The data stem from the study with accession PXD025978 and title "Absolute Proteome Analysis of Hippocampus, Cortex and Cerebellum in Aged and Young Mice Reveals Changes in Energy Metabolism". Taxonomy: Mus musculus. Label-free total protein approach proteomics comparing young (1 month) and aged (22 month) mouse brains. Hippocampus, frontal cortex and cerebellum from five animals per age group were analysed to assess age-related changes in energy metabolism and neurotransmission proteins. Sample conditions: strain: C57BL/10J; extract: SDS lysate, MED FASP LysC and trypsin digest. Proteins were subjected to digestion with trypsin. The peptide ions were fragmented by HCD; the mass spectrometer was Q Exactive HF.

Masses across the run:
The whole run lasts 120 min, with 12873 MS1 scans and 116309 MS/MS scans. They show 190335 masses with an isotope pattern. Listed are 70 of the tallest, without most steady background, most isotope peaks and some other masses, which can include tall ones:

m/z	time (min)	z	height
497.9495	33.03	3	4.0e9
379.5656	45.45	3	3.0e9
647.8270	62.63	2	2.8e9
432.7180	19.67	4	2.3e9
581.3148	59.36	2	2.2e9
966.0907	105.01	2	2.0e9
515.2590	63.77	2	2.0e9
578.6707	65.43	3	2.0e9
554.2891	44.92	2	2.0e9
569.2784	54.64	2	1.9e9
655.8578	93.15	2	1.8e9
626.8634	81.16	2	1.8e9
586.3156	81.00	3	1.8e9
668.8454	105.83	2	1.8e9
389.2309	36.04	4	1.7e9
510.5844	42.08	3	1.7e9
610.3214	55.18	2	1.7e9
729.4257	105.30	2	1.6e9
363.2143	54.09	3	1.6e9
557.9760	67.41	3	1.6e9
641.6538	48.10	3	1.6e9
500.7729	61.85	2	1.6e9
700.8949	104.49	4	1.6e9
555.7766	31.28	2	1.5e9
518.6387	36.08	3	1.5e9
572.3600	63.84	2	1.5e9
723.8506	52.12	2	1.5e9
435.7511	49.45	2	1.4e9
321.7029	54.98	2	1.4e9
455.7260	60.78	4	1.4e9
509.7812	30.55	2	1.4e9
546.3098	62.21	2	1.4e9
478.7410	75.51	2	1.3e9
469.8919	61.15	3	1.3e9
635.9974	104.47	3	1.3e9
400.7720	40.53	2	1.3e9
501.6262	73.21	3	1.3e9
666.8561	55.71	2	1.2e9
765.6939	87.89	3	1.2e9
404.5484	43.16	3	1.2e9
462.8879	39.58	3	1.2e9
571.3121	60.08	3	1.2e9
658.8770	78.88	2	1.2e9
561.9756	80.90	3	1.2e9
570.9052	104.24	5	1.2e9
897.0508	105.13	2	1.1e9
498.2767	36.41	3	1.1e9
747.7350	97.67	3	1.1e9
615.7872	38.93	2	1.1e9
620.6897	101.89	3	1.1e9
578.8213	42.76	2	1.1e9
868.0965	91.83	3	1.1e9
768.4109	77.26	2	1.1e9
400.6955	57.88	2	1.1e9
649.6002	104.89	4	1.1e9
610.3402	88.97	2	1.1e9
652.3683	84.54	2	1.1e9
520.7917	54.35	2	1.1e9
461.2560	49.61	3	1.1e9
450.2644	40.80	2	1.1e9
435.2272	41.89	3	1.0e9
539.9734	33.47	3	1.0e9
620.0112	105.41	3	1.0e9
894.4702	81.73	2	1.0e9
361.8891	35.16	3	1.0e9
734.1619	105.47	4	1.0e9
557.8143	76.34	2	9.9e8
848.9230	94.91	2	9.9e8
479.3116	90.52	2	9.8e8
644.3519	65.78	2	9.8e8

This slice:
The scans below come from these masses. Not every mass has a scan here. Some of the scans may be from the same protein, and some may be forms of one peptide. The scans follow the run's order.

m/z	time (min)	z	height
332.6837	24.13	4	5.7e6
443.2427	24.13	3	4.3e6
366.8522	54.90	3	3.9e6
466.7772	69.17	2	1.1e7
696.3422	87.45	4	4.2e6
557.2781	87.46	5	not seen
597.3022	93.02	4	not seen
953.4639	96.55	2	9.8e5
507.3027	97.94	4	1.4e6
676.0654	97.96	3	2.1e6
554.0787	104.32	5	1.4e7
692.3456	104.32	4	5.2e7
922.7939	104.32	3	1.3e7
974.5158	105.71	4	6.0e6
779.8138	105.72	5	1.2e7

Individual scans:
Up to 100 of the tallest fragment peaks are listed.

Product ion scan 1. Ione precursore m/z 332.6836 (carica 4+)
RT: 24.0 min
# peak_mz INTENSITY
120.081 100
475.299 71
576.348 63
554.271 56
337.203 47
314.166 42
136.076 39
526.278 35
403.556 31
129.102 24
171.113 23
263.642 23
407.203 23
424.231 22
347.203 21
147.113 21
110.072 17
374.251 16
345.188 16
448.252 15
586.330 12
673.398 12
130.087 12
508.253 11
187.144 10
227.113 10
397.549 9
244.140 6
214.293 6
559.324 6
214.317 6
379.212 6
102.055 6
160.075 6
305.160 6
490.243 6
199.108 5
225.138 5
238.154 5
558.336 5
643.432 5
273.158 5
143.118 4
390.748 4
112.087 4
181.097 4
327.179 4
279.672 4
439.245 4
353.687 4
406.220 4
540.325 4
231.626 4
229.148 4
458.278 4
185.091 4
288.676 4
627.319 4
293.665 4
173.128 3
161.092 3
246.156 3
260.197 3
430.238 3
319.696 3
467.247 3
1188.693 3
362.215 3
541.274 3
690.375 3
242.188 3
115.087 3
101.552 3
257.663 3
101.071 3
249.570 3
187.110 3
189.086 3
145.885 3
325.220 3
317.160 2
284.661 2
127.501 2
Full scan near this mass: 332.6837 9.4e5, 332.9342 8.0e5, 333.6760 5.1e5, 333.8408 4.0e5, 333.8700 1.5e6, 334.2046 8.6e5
Interpreted peaks:
147.113,y1 +K
374.251,y3 +AR
475.299,y4 +T
238.154,y4²⁺
576.348,y5 +T
288.676,y5²⁺
673.398,y6 +P
337.203,y6²⁺
225.138,y6³⁺
189.086,b2 +TS
345.188,b3 +R
508.253,b4 +Y
129.102,y1-H2O
130.087,y1-NH3
229.148,y4-H2O²⁺
558.336,y5-H2O
559.324,y5-NH3
279.672,y5-H2O²⁺
327.179,b3-H2O
490.243,b4-H2O
161.092,a2
171.113,int PT-CO
181.097,int PT-H2O
199.108,int PT
244.140,int SR
407.203,int SRY
430.238,int TTAR
554.271,int SRYF
112.087,immonium R-NH3
120.081,immonium F
136.076,immonium Y
Assignment: TSRYFPTTARK - 99%
From: Electrogenic sodium bicarbonate cotransporter 1 (Slc4a4, O88343)

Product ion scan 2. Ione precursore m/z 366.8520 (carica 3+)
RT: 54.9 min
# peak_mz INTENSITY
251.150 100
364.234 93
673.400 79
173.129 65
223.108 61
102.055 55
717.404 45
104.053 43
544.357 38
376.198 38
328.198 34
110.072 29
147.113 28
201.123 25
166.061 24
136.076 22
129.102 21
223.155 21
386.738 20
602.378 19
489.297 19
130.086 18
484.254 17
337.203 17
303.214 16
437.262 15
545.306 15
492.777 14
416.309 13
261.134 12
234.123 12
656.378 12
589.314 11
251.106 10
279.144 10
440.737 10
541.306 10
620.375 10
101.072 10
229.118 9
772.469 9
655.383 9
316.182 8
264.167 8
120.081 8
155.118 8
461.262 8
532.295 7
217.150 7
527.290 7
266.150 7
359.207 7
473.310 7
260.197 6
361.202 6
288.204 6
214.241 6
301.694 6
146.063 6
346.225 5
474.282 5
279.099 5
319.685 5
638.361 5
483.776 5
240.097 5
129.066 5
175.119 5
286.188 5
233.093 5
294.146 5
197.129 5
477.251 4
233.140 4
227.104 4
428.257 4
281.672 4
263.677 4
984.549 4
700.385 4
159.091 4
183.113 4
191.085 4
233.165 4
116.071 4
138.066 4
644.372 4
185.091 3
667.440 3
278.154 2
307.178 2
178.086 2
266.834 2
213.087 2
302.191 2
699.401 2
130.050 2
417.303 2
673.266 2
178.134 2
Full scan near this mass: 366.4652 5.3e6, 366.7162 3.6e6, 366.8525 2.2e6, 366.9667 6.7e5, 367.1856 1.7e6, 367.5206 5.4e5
Interpreted peaks:
147.113,y1 +K
303.214,y2 +R
489.297,y3 +W
602.378,y4 +L
301.694,y4²⁺
717.404,y5 +D
359.207,y5²⁺
440.737,y6²⁺ +Y
484.254,y7²⁺ +S
129.102,y1-H2O
130.086,y1-NH3
286.188,y2-NH3
700.385,y5-NH3
191.085,a2
104.053,immonium M
136.076,immonium Y
159.091,immonium W
Assignment: MSYDLWRK - 99%
From: Vacuolar protein sorting-associated protein 33B (Vps33b, P59016)
Probably mixed in: IHLPETVEQLRK [z=4] - b2 251.150, b3 364.234, y4 544.357, y5 673.400, y6 772.469

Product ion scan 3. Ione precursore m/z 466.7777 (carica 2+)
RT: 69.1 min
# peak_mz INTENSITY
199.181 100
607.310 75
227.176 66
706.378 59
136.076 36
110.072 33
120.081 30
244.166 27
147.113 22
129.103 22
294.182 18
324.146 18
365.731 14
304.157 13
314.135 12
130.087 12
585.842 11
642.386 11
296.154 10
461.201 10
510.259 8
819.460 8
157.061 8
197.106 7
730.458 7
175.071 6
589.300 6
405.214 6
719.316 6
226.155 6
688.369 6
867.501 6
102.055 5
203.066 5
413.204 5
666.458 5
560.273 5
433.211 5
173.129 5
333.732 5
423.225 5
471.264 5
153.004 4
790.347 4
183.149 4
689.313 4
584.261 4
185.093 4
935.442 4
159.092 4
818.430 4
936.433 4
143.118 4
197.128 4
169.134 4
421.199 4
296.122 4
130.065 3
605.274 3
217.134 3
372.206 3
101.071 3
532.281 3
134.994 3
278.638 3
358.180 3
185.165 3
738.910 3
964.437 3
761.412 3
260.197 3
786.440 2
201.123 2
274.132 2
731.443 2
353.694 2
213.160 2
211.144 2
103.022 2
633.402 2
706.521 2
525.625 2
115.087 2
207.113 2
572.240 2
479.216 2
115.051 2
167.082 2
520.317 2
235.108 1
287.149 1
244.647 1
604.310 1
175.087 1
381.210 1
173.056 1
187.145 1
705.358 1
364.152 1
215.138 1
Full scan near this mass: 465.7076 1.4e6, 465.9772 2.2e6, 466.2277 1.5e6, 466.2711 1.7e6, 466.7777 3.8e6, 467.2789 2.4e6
Interpreted peaks:
147.113,y1 +K
294.182,y2 +F
423.225,y3 +E
510.259,y4 +S
607.310,y5 +P
304.157,y5²⁺
706.378,y6 +V
353.694,y6²⁺
819.460,y7 +I
227.176,b2 +LI
786.440,b7
129.103,y1-H2O
130.087,y1-NH3
405.214,y3-H2O
589.300,y5-H2O
688.369,y6-H2O
199.181,a2
167.082,int PS-H2O
169.134,int VP-CO
185.093,int PS
185.165,int IV-CO
197.128,int VP
213.160,int IV
314.135,int PSE
364.152,int SEF
413.204,int VPSE
461.201,int PSEF
102.055,immonium E
120.081,immonium F
Assignment: LIVPSEFK - 99%
From: Electrogenic sodium bicarbonate cotransporter 1 (Slc4a4, O88343)

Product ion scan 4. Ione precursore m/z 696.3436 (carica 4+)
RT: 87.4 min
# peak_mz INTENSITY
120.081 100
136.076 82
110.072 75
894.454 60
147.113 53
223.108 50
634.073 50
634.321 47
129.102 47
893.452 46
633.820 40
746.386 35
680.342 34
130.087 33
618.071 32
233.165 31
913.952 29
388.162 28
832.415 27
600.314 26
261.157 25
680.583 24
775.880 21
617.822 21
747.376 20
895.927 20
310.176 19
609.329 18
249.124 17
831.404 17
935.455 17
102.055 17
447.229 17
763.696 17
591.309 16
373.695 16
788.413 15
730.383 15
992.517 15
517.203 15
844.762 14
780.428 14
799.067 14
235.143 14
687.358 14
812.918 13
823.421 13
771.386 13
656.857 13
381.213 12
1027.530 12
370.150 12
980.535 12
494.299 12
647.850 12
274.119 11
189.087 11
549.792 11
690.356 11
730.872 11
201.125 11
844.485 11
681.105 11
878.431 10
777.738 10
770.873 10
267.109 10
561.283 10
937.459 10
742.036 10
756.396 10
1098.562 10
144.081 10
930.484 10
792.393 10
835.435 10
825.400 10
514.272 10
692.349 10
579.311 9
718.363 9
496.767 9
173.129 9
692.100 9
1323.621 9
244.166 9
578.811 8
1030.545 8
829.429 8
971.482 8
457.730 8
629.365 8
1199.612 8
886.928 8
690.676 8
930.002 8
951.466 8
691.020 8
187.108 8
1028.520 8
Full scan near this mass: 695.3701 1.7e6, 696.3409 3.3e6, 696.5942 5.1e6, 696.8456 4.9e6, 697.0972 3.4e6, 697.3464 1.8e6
Interpreted peaks:
147.113,y1 +K
310.176,y2 +Y
381.213,y3 +A
494.299,y4 +I
609.329,y5 +D
746.386,y6 +H
373.695,y6²⁺
893.452,y7 +F
447.229,y7²⁺
992.517,y8 +V
496.767,y8²⁺
561.283,y9²⁺ +E
1323.621,y11 +SD
878.431,y15²⁺
718.363,y19³⁺
799.067,y21³⁺ +EI
844.762,y22³⁺ +H
633.820,y22⁴⁺
388.162,b3 +SYH
517.203,b4 +E
457.730,b8²⁺
1027.530,b9 +I
514.272,b9²⁺
1098.562,b10 +A
549.792,b10²⁺
1199.612,b11 +T
600.314,b11²⁺
656.857,b12²⁺ +L
730.383,b13²⁺ +M[+15.9949]
831.404,b15²⁺ +SD
895.927,b16²⁺ +E
763.696,b20³⁺
129.102,y1-H2O
130.087,y1-NH3
591.309,y5-H2O
370.150,b3-H2O
825.400,b7-H2O
647.850,b12-H2O²⁺
886.928,b16-H2O²⁺
223.108,a2
680.342,precursor-CH4SO⁴⁺
692.100,precursor-NH3⁴⁺
267.109,int HE
102.055,immonium E
110.072,immonium H
120.081,immonium F
136.076,immonium Y
634.073,y22⁴⁺+i
634.321,y22⁴⁺+2i
692.349,precursor-NH3⁴⁺+i
Assignment: SYHEIGRAIATLM[+15.9949]SDEVFHDIAYK - 99%
From: Electrogenic sodium bicarbonate cotransporter 1 (Slc4a4, O88343)

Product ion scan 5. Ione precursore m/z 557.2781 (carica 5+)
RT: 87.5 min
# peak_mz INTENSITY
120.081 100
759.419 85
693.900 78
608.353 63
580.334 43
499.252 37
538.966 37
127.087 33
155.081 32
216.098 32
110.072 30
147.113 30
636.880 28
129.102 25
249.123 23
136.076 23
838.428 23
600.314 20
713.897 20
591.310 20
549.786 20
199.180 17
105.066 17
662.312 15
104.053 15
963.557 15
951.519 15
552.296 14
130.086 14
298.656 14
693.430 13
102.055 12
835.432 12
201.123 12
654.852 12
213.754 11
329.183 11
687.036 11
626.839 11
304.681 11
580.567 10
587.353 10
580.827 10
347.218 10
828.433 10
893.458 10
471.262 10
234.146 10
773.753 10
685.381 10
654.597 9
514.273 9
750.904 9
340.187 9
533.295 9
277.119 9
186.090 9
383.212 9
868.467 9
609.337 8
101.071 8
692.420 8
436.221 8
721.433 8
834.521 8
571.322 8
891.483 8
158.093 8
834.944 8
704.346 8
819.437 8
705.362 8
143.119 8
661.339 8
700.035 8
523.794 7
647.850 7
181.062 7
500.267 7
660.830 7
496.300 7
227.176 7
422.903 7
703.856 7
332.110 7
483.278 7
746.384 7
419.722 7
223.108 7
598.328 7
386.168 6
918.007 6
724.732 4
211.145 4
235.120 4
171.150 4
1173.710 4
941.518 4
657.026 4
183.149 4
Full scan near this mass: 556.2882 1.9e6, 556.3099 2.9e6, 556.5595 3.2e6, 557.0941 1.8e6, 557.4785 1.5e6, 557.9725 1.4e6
The same neutral mass as scan 4, in a different charge state and at about the same time. The peaks in common include that scan's b9²⁺, b10²⁺, b11²⁺, y1, y6 and y7.
Interpreted peaks:
147.113,y1 +K
746.384,y6
893.458,y7 +F
662.312,y11²⁺
514.273,b9²⁺
549.786,b10²⁺ +A
600.314,b11²⁺ +T
129.102,y1-H2O
130.086,y1-NH3
591.310,y5-H2O
647.850,b12-H2O²⁺
223.108,a2
332.110,int SDE
102.055,immonium E
104.053,immonium M
110.072,immonium H
120.081,immonium F
136.076,immonium Y
Assignment: SYHEIGRAIATLM[+15.9949]SDEVFHDIAYK - 90%
From: Electrogenic sodium bicarbonate cotransporter 1 (Slc4a4, O88343)

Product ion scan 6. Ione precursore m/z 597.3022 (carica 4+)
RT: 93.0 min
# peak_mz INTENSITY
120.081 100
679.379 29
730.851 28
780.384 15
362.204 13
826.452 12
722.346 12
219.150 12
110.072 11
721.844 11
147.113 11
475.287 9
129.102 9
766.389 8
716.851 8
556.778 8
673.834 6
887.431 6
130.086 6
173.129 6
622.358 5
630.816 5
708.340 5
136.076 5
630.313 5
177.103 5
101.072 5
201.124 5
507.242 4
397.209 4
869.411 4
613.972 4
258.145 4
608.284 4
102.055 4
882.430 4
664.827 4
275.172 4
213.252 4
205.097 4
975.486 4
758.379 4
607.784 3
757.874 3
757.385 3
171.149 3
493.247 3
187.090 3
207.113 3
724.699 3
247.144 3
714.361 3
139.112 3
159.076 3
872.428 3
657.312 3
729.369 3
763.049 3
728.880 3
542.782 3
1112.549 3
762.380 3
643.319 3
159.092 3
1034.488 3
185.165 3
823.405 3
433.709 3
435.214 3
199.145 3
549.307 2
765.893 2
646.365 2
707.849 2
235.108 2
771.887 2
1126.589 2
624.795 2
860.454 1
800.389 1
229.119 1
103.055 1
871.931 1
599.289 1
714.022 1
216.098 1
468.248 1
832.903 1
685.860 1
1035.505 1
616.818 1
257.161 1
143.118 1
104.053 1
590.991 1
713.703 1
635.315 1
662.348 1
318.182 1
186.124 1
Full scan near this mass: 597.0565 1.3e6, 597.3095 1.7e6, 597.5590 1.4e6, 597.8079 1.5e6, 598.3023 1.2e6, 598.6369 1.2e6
Interpreted peaks:
147.113,y1 +K
275.172,y2 +Q
362.204,y3 +S
475.287,y4 +L
622.358,y5 +F
679.379,y6 +G
826.452,y7 +F
1126.589,y10 +SNV
247.144,b2 +VF
975.486,b8
1112.549,b9 +H
556.778,b9²⁺
630.313,b10²⁺ +F
673.834,b11²⁺ +S
730.851,b12²⁺ +N
780.384,b13²⁺ +V
882.430,b15²⁺ +FG
129.102,y1-H2O
130.086,y1-NH3
257.161,y2-H2O
258.145,y2-NH3
662.348,y6-NH3
664.827,b11-H2O²⁺
721.844,b12-H2O²⁺
219.150,a2
173.129,int LS-CO
177.103,int FG-CO
201.124,int LS
205.097,int FG
207.113,int FS-CO
216.098,int SQ
235.108,int FS
318.182,int GFL
101.072,immonium Q
102.055,immonium E
110.072,immonium H
120.081,immonium F
630.816,b10²⁺+i
722.346,b12-H2O²⁺+i
Assignment: VFSEIRNEHFSNVFGFLSQK selected as M+1 - 90%
From: Vacuolar protein sorting-associated protein 33B (Vps33b, P59016)

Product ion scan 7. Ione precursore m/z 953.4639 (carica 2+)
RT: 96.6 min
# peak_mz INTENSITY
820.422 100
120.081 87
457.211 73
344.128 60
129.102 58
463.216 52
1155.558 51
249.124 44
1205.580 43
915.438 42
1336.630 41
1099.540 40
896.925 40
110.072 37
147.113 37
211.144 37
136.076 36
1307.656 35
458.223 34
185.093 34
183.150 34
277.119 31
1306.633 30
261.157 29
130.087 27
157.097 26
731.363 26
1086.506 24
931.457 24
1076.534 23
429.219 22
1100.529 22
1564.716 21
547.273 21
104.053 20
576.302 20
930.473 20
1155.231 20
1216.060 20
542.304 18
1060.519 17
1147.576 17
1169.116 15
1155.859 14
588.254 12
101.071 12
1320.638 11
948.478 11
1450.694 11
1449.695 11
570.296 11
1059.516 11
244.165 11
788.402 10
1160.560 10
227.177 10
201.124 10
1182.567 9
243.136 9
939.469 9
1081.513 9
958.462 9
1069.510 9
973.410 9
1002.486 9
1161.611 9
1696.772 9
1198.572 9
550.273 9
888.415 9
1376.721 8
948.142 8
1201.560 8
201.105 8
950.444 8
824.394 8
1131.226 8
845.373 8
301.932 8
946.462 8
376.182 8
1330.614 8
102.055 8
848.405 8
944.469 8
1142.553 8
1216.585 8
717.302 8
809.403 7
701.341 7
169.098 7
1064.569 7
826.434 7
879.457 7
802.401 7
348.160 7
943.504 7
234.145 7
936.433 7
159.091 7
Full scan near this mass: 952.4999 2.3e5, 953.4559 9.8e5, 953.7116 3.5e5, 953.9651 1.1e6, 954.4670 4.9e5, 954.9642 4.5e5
Interpreted peaks:
147.113,y1 +K
261.157,y2 +N
376.182,y3 +D
463.216,y4 +S
576.302,y5 +L
820.422,y7 +PF
948.478,y8 +Q
1076.534,y9 +Q
1205.580,y10 +E
1336.630,y11 +M
1449.695,y12 +I
1564.716,y13 +D
848.405,y14²⁺ +M
896.925,y15²⁺ +P
211.144,b2 +IP
457.211,b4 +MD
570.296,b5 +I
701.341,b6 +M
1086.506,b9 +EQQ
1330.614,b11 +PF
129.102,y1-H2O
130.087,y1-NH3
802.401,y7-H2O
930.473,y8-H2O
931.457,y8-NH3
1059.516,y9-NH3
888.415,y15-NH3²⁺
183.150,a2
429.219,a4
542.304,a5
944.469,precursor-H2O²⁺
201.124,int LS
344.128,int PMD
588.254,int PMDIM
101.071,immonium Q
102.055,immonium E
104.053,immonium M
120.081,immonium F
1450.694,y12+i
Assignment: IPMDIMEQQPFLSDNK - 99%
From: Electrogenic sodium bicarbonate cotransporter 1 (Slc4a4, O88343)

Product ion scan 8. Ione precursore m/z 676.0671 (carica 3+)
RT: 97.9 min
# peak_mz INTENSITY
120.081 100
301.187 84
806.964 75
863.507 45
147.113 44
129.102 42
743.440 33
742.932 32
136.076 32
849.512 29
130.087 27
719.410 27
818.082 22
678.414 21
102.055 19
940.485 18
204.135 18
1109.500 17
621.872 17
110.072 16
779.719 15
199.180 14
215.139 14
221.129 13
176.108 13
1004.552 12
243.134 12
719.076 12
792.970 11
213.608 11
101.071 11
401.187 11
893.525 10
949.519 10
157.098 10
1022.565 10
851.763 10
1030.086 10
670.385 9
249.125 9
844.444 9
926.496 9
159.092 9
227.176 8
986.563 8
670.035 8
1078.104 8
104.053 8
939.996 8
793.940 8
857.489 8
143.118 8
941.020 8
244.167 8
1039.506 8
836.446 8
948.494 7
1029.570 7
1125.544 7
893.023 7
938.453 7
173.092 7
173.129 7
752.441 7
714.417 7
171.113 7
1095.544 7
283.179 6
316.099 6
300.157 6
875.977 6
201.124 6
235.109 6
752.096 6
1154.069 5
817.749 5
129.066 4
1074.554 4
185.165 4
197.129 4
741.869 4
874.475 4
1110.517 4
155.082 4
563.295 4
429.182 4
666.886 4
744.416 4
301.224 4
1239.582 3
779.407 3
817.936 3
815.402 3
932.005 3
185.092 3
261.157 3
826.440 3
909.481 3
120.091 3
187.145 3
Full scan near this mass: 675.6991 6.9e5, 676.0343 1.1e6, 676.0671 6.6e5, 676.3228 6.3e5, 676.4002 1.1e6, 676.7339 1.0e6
Interpreted peaks:
147.113,y1 +K
204.135,y2 +G
301.187,y3 +P
621.872,b10²⁺
678.414,b11²⁺ +L
742.932,b12²⁺ +E
806.964,b13²⁺ +Q
863.507,b14²⁺ +L
129.102,y1-H2O
130.087,y1-NH3
283.179,y3-H2O
670.385,precursor-NH3³⁺
101.071,immonium Q
102.055,immonium E
136.076,immonium Y
743.440,b12²⁺+i
Assignment: RLARDQLIYLLEQLPGK - 90%
From: Vacuolar protein sorting-associated protein 33B (Vps33b, P59016)

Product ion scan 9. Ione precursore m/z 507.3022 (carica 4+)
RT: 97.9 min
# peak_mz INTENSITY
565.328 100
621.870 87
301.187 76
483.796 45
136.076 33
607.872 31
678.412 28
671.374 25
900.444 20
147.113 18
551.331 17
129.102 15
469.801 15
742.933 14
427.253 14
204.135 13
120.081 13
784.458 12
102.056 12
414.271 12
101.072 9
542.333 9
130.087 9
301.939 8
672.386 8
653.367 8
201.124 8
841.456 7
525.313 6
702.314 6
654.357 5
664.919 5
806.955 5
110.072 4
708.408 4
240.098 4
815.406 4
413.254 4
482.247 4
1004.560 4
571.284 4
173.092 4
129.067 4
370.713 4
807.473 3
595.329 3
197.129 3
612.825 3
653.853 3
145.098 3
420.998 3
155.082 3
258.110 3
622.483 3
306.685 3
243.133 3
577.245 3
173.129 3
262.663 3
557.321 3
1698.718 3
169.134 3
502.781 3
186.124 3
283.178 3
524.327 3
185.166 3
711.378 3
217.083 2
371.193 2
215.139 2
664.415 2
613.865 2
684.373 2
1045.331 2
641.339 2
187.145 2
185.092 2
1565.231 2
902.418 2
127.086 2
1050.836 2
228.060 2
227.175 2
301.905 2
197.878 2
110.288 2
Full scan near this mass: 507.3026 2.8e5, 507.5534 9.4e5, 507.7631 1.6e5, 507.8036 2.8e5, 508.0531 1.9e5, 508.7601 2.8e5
Same neutral mass as scan 8, in a different charge state and at about the same time. Recurring here: that scan's b10²⁺, b11²⁺, b12²⁺, b13²⁺, y1, y2 and y3.
Interpreted peaks:
147.113,y1 +K
204.135,y2 +G
301.187,y3 +P
414.271,y4 +L
542.333,y5 +Q
671.374,y6 +E
784.458,y7 +L
306.685,b5²⁺
370.713,b6²⁺ +Q
427.253,b7²⁺ +L
483.796,b8²⁺ +I
565.328,b9²⁺ +Y
621.870,b10²⁺ +L
678.412,b11²⁺ +L
742.933,b12²⁺ +E
806.955,b13²⁺ +Q
129.102,y1-H2O
130.087,y1-NH3
186.124,y2-H2O
283.178,y3-H2O
653.367,y6-H2O
127.086,b2-NH3²⁺
595.329,b5-NH3
155.082,int PG
215.139,int LE-CO
227.175,int LI
240.098,int EQ-H2O
243.133,int LE
258.110,int EQ
371.193,int LEQ
101.072,immonium Q
102.056,immonium E
136.076,immonium Y
Assignment: RLARDQLIYLLEQLPGK - 99%
From: Vacuolar protein sorting-associated protein 33B (Vps33b, P59016)

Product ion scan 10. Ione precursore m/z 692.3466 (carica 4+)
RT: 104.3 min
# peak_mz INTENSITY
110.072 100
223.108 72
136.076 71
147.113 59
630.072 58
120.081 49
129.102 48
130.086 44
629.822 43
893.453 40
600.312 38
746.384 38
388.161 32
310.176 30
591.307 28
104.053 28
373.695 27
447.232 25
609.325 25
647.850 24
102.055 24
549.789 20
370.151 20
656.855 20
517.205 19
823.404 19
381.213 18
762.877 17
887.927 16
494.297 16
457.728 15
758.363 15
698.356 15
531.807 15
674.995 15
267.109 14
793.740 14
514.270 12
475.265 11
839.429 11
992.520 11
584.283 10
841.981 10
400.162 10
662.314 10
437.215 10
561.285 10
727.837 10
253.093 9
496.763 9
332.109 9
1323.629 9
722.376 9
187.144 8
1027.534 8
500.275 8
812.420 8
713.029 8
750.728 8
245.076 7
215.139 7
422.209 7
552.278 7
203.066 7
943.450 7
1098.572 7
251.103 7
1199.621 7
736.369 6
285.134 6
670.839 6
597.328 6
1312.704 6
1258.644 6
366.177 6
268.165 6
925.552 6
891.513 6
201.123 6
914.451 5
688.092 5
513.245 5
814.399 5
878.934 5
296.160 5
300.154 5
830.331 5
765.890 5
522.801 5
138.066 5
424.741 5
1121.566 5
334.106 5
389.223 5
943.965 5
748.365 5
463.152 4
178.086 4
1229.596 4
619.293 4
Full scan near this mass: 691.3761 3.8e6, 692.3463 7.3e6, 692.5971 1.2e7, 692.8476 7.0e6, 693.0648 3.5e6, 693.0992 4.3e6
Against scan 4, the neutral mass is about 15.99 Da lighter. Recurring here: scan 4's y6, y6²⁺, y7, y7²⁺, y8, y8²⁺, y9²⁺ and y11. Shifted by that mass, divided by the ion's charge: scan 4's b13²⁺ to 722.376, b15²⁺ to 823.404, b16²⁺ to 887.927, b20³⁺ to 758.363, y19³⁺ to 713.029.
Interpreted peaks:
147.113,y1 +K
310.176,y2 +Y
381.213,y3 +A
494.297,y4 +I
609.325,y5 +D
746.384,y6 +H
373.695,y6²⁺
893.453,y7 +F
447.232,y7²⁺
992.520,y8 +V
496.763,y8²⁺
1121.566,y9 +E
561.285,y9²⁺
1323.629,y11 +SD
662.314,y11²⁺
727.837,y12²⁺ +M
713.029,y19³⁺
750.728,y20³⁺ +I
793.740,y21³⁺ +E
1258.644,y22²⁺ +H
839.429,y22³⁺
629.822,y22⁴⁺
251.103,b2 +SY
388.161,b3 +H
517.205,b4 +E
422.209,b7²⁺ +IGR
914.451,b8 +A
457.728,b8²⁺
1027.534,b9 +I
514.270,b9²⁺
1098.572,b10 +A
549.789,b10²⁺
1199.621,b11 +T
600.312,b11²⁺
1312.704,b12 +L
656.855,b12²⁺
722.376,b13²⁺ +M
765.890,b14²⁺ +S
823.404,b15²⁺ +D
887.927,b16²⁺ +E
758.363,b20³⁺
129.102,y1-H2O
130.086,y1-NH3
296.160,y5-H2O²⁺
552.278,y9-H2O²⁺
370.151,b3-H2O
647.850,b12-H2O²⁺
814.399,b15-H2O²⁺
223.108,a2
688.092,precursor-NH3⁴⁺
187.144,int TL-CO
203.066,int SD
215.139,int TL
245.076,int DE
253.093,int HD
267.109,int HE
285.134,int FH
300.154,int EIG
332.109,int SDE
334.106,int MSD
366.177,int HDI
400.162,int FHD
437.215,int HEIG
463.152,int MSDE
513.245,int EVFH
102.055,immonium E
104.053,immonium M
110.072,immonium H
120.081,immonium F
136.076,immonium Y
630.072,y22⁴⁺+i
Assignment: SYHEIGRAIATLMSDEVFHDIAYK - 99%
From: Electrogenic sodium bicarbonate cotransporter 1 (Slc4a4, O88343)

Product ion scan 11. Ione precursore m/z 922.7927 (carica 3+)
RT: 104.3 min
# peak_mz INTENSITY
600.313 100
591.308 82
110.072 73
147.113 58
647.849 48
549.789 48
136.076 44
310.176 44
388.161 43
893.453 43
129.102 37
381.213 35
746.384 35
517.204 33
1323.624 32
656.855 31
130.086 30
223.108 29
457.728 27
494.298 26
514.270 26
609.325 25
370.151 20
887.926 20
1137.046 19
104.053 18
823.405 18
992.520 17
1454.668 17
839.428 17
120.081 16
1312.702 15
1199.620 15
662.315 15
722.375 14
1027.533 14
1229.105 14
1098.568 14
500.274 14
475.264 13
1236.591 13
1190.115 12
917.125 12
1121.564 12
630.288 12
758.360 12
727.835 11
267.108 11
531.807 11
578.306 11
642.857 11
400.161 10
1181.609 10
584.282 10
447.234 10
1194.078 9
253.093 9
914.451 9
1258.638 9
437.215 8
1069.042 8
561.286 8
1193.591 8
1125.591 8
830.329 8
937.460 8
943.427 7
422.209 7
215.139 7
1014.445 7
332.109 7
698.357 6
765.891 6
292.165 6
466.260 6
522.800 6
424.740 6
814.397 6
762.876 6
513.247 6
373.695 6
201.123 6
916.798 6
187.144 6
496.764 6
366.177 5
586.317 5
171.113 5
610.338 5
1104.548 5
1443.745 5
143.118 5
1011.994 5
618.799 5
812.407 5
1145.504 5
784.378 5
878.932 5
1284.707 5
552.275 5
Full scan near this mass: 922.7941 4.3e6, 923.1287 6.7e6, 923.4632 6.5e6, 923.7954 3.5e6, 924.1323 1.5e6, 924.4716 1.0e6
The same neutral mass as scan 10, at another charge and at about the same time. The peaks in common include that scan's y8²⁺, y9, y9²⁺, y11, y11²⁺, y12²⁺, y22²⁺ and y22³⁺.
Interpreted peaks:
147.113,y1 +K
310.176,y2 +Y
381.213,y3 +A
494.298,y4 +I
609.325,y5 +D
746.384,y6 +H
373.695,y6²⁺
893.453,y7 +F
447.234,y7²⁺
992.520,y8 +V
496.764,y8²⁺
1121.564,y9 +E
561.286,y9²⁺
1236.591,y10 +D
618.799,y10²⁺
1323.624,y11 +S
662.315,y11²⁺
1454.668,y12 +M
727.835,y12²⁺
784.378,y13²⁺ +L
1069.042,y19²⁺
1125.591,y20²⁺ +I
1190.115,y21²⁺ +E
1258.638,y22²⁺ +H
839.428,y22³⁺
388.161,b3 +SYH
517.204,b4 +E
630.288,b5 +I
422.209,b7²⁺ +GR
914.451,b8 +A
457.728,b8²⁺
1027.533,b9 +I
514.270,b9²⁺
1098.568,b10 +A
549.789,b10²⁺
1199.620,b11 +T
600.313,b11²⁺
1312.702,b12 +L
656.855,b12²⁺
1443.745,b13 +M
722.375,b13²⁺
765.891,b14²⁺ +S
823.405,b15²⁺ +D
887.926,b16²⁺ +E
937.460,b17²⁺ +V
1137.046,b20²⁺ +FHD
1229.105,b22²⁺ +IA
129.102,y1-H2O
130.086,y1-NH3
292.165,y2-H2O
552.275,y9-H2O²⁺
370.151,b3-H2O
1181.609,b11-H2O
647.849,b12-H2O²⁺
814.397,b15-H2O²⁺
223.108,a2
1284.707,a12
143.118,int IG-CO
171.113,int IG
187.144,int TL-CO
215.139,int TL
253.093,int HD
267.108,int HE
332.109,int SDE
366.177,int HDI
400.161,int FHD
437.215,int HEIG
513.247,int EVFH
104.053,immonium M
110.072,immonium H
120.081,immonium F
136.076,immonium Y
Assignment: SYHEIGRAIATLMSDEVFHDIAYK - 99%
From: Electrogenic sodium bicarbonate cotransporter 1 (Slc4a4, O88343)

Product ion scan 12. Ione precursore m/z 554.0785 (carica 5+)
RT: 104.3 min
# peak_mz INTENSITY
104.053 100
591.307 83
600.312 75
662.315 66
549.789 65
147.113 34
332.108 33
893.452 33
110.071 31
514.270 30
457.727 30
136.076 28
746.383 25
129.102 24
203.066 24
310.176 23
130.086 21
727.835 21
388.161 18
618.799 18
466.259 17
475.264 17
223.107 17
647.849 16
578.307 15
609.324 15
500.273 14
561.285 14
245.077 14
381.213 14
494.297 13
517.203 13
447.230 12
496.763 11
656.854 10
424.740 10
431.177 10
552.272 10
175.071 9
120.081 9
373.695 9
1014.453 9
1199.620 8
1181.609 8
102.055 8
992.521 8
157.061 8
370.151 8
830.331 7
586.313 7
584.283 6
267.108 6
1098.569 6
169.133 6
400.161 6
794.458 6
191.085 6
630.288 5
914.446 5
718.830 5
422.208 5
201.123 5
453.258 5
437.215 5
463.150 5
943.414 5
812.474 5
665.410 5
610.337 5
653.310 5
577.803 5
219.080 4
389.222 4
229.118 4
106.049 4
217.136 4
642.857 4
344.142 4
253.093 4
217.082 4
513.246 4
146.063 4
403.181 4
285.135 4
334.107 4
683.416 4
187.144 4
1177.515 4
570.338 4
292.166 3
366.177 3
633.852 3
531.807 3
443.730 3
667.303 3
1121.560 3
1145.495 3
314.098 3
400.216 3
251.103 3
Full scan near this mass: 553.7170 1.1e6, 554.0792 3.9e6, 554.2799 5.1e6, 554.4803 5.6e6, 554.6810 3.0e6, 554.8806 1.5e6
Same neutral mass as scan 11, in a different charge state and at about the same time. Shared peaks include scan 11's y7²⁺, y8, y8²⁺, y9, y9²⁺, y10²⁺, y11²⁺ and y12²⁺.
Interpreted peaks:
147.113,y1 +K
310.176,y2 +Y
381.213,y3 +A
494.297,y4 +I
609.324,y5 +D
746.383,y6 +H
373.695,y6²⁺
893.452,y7 +F
447.230,y7²⁺
992.521,y8 +V
496.763,y8²⁺
1121.560,y9 +E
561.285,y9²⁺
618.799,y10²⁺ +D
662.315,y11²⁺ +S
727.835,y12²⁺ +M
251.103,b2 +SY
388.161,b3 +H
517.203,b4 +E
630.288,b5 +I
422.208,b7²⁺ +GR
914.446,b8 +A
457.727,b8²⁺
514.270,b9²⁺ +I
1098.569,b10 +A
549.789,b10²⁺
1199.620,b11 +T
600.312,b11²⁺
656.854,b12²⁺ +L
129.102,y1-H2O
130.086,y1-NH3
292.166,y2-H2O
653.310,y11-H2O²⁺
718.830,y12-H2O²⁺
370.151,b3-H2O
1181.609,b11-H2O
647.849,b12-H2O²⁺
223.107,a2
175.071,int SD-CO
191.085,int MS-CO
201.123,int EV-CO
203.066,int SD
217.082,int DE-CO
219.080,int MS
229.118,int EV
245.077,int DE
253.093,int HD
267.108,int HE
285.135,int FH
314.098,int SDE-H2O
332.108,int SDE
334.107,int MSD
344.142,int DEV
366.177,int HDI
400.161,int FHD
431.177,int SDEV
437.215,int HEIG
463.150,int MSDE
513.246,int EVFH
102.055,immonium E
104.053,immonium M
110.071,immonium H
120.081,immonium F
136.076,immonium Y
Assignment: SYHEIGRAIATLMSDEVFHDIAYK - 99%
From: Electrogenic sodium bicarbonate cotransporter 1 (Slc4a4, O88343)

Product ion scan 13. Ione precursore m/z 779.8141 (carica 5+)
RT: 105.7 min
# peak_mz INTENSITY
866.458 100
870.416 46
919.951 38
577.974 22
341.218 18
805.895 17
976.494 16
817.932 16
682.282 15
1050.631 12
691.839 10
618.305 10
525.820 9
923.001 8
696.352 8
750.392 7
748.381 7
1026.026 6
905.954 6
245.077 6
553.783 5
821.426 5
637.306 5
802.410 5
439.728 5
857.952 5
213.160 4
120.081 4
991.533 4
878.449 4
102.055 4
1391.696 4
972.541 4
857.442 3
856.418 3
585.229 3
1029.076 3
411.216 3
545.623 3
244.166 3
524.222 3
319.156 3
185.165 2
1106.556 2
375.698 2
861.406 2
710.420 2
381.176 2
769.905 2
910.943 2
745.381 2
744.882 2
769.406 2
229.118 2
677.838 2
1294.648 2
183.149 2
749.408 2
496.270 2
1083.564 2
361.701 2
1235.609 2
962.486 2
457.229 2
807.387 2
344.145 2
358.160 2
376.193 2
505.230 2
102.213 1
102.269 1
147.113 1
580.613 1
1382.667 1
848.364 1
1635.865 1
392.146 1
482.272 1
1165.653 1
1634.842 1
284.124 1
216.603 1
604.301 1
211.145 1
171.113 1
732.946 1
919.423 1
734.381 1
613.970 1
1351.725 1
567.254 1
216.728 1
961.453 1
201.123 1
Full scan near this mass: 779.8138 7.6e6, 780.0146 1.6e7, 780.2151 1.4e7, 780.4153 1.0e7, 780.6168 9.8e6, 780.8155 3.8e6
Interpreted peaks:
147.113,y1 +K
244.166,y2 +P
341.218,y3 +P
171.113,y3²⁺
1050.631,y9
525.820,y9²⁺
1165.653,y10 +D
1351.725,y11 +W
769.406,y13²⁺ +GE
1634.842,y14 +P
817.932,y14²⁺
545.623,y14³⁺
866.458,y15²⁺ +P
577.974,y15³⁺
923.001,y16²⁺ +L
972.541,y17²⁺ +V
1029.076,y18²⁺ +I
524.222,b4
637.306,b5 +L
319.156,b5²⁺
750.392,b6 +I
375.698,b6²⁺
821.426,b7 +A
411.216,b7²⁺
878.449,b8 +G
439.728,b8²⁺
991.533,b9 +I
496.270,b9²⁺
1106.556,b10 +D
553.783,b10²⁺
1235.609,b11 +E
618.305,b11²⁺
1382.667,b12 +F
691.839,b12²⁺
748.381,b13²⁺ +L
805.895,b14²⁺ +D
870.416,b15²⁺ +E
580.613,b15³⁺
919.951,b16²⁺ +V
976.494,b17²⁺ +I
1026.026,b18²⁺ +V
857.952,y15-NH3²⁺
910.943,b16-H2O²⁺
183.149,int LP-CO
185.165,int VI-CO
201.123,int DL-CO
211.145,int LP
213.160,int VI
229.118,int DL
245.077,int DE
284.124,int PGE
344.145,int DEV
358.160,int IDE
381.176,int PPGE
392.146,int DEF
457.229,int LDEV
505.230,int IDEF
567.254,int PPGEW
585.229,int PGEWD
682.282,int PPGEWD
710.420,int PTIRIE
102.055,immonium E
120.081,immonium F
769.905,y13²⁺+i
Assignment: DRHDLIAGIDEFLDEVIVLPPGEWDPTIRIEPPK - 99%
From: Electrogenic sodium bicarbonate cotransporter 1 (Slc4a4, O88343)

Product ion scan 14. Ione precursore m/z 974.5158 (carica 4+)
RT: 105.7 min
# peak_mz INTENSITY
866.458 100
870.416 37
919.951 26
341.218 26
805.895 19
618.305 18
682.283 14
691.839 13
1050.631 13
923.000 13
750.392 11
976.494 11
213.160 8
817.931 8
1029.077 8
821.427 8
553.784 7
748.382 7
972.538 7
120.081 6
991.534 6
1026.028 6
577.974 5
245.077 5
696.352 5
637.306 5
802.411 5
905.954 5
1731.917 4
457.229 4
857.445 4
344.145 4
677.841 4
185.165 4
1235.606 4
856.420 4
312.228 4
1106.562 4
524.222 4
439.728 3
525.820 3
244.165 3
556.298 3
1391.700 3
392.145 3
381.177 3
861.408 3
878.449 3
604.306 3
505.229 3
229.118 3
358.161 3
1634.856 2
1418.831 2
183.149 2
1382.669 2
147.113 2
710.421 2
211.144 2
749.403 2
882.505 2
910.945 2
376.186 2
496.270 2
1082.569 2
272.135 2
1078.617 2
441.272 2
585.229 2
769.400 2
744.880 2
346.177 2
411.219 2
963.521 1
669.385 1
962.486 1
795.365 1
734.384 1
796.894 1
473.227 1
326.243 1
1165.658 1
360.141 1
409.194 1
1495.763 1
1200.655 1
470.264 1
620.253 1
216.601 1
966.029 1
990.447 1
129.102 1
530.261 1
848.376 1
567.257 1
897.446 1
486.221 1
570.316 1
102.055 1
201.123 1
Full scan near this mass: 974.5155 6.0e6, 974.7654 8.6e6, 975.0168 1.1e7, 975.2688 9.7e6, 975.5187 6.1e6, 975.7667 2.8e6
Same neutral mass as scan 13, at another charge and at about the same time. The peaks in common include that scan's y13²⁺, y14, y14²⁺, y15²⁺, y15³⁺, y16²⁺, y17²⁺ and y18²⁺.
Interpreted peaks:
147.113,y1 +K
244.165,y2 +P
341.218,y3 +P
470.264,y4 +E
1050.631,y9
525.820,y9²⁺
1165.658,y10 +D
769.400,y13²⁺ +GEW
1634.856,y14 +P
817.931,y14²⁺
1731.917,y15 +P
866.458,y15²⁺
577.974,y15³⁺
923.000,y16²⁺ +L
972.538,y17²⁺ +V
1029.077,y18²⁺ +I
1078.617,y19²⁺ +V
1200.655,y21²⁺ +DE
272.135,b2 +DR
409.194,b3 +H
524.222,b4 +D
637.306,b5 +L
750.392,b6 +I
821.427,b7 +A
411.219,b7²⁺
878.449,b8 +G
439.728,b8²⁺
991.534,b9 +I
496.270,b9²⁺
1106.562,b10 +D
553.784,b10²⁺
1235.606,b11 +E
618.305,b11²⁺
1382.669,b12 +F
691.839,b12²⁺
1495.763,b13 +L
748.382,b13²⁺
805.895,b14²⁺ +D
870.416,b15²⁺ +E
919.951,b16²⁺ +V
976.494,b17²⁺ +I
1026.028,b18²⁺ +V
1082.569,b19²⁺ +L
129.102,y1-H2O
857.445,y15-H2O²⁺
963.521,y17-H2O²⁺
796.894,b14-H2O²⁺
910.945,b16-H2O²⁺
183.149,int LP-CO
185.165,int VI-CO
201.123,int DL-CO
211.144,int LP
213.160,int VI
229.118,int DL
245.077,int DE
312.228,int VIV
326.243,int IVL
344.145,int DEV
358.161,int IDE
376.186,int FLD
381.177,int PPGE
392.145,int DEF
441.272,int EVIV
457.229,int LDEV
505.229,int IDEF
567.257,int PPGEW
585.229,int PGEWD
682.283,int PPGEWD
710.421,int PTIRIE
102.055,immonium E
120.081,immonium F
Assignment: DRHDLIAGIDEFLDEVIVLPPGEWDPTIRIEPPK - 99%
From: Electrogenic sodium bicarbonate cotransporter 1 (Slc4a4, O88343)

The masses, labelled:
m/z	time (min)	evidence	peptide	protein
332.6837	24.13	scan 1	TSRYFPTTARK	Slc4a4
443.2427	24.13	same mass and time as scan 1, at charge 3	TSRYFPTTARK	Slc4a4
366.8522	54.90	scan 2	MSYDLWRK	Vps33b
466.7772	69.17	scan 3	LIVPSEFK	Slc4a4
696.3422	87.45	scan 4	SYHEIGRAIATLM[+15.9949]SDEVFHDIAYK	Slc4a4
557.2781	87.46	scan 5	SYHEIGRAIATLM[+15.9949]SDEVFHDIAYK	Slc4a4
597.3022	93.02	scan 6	VFSEIRNEHFSNVFGFLSQK selected as M+1	Vps33b
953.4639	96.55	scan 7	IPMDIMEQQPFLSDNK	Slc4a4
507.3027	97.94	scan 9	RLARDQLIYLLEQLPGK	Vps33b
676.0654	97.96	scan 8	RLARDQLIYLLEQLPGK	Vps33b
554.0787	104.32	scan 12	SYHEIGRAIATLMSDEVFHDIAYK	Slc4a4
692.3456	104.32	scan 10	SYHEIGRAIATLMSDEVFHDIAYK	Slc4a4
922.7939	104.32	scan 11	SYHEIGRAIATLMSDEVFHDIAYK	Slc4a4
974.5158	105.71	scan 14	DRHDLIAGIDEFLDEVIVLPPGEWDPTIRIEPPK	Slc4a4
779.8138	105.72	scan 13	DRHDLIAGIDEFLDEVIVLPPGEWDPTIRIEPPK	Slc4a4

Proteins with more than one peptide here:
- Scans 1, 3, 4, 5, 7, 10, 11, 12, 13 and 14: 5 peptides of Electrogenic sodium bicarbonate cotransporter 1 (Slc4a4, O88343). These scans cover residues 336-359, 362-395, 715-725, 753-760 and 1047-1062 of its 1079 residues.
- Scans 2, 6, 8 and 9: 3 peptides of Vacuolar protein sorting-associated protein 33B (Vps33b, P59016). These scans cover residues 20-36, 202-209 and 285-304 of its 617 residues.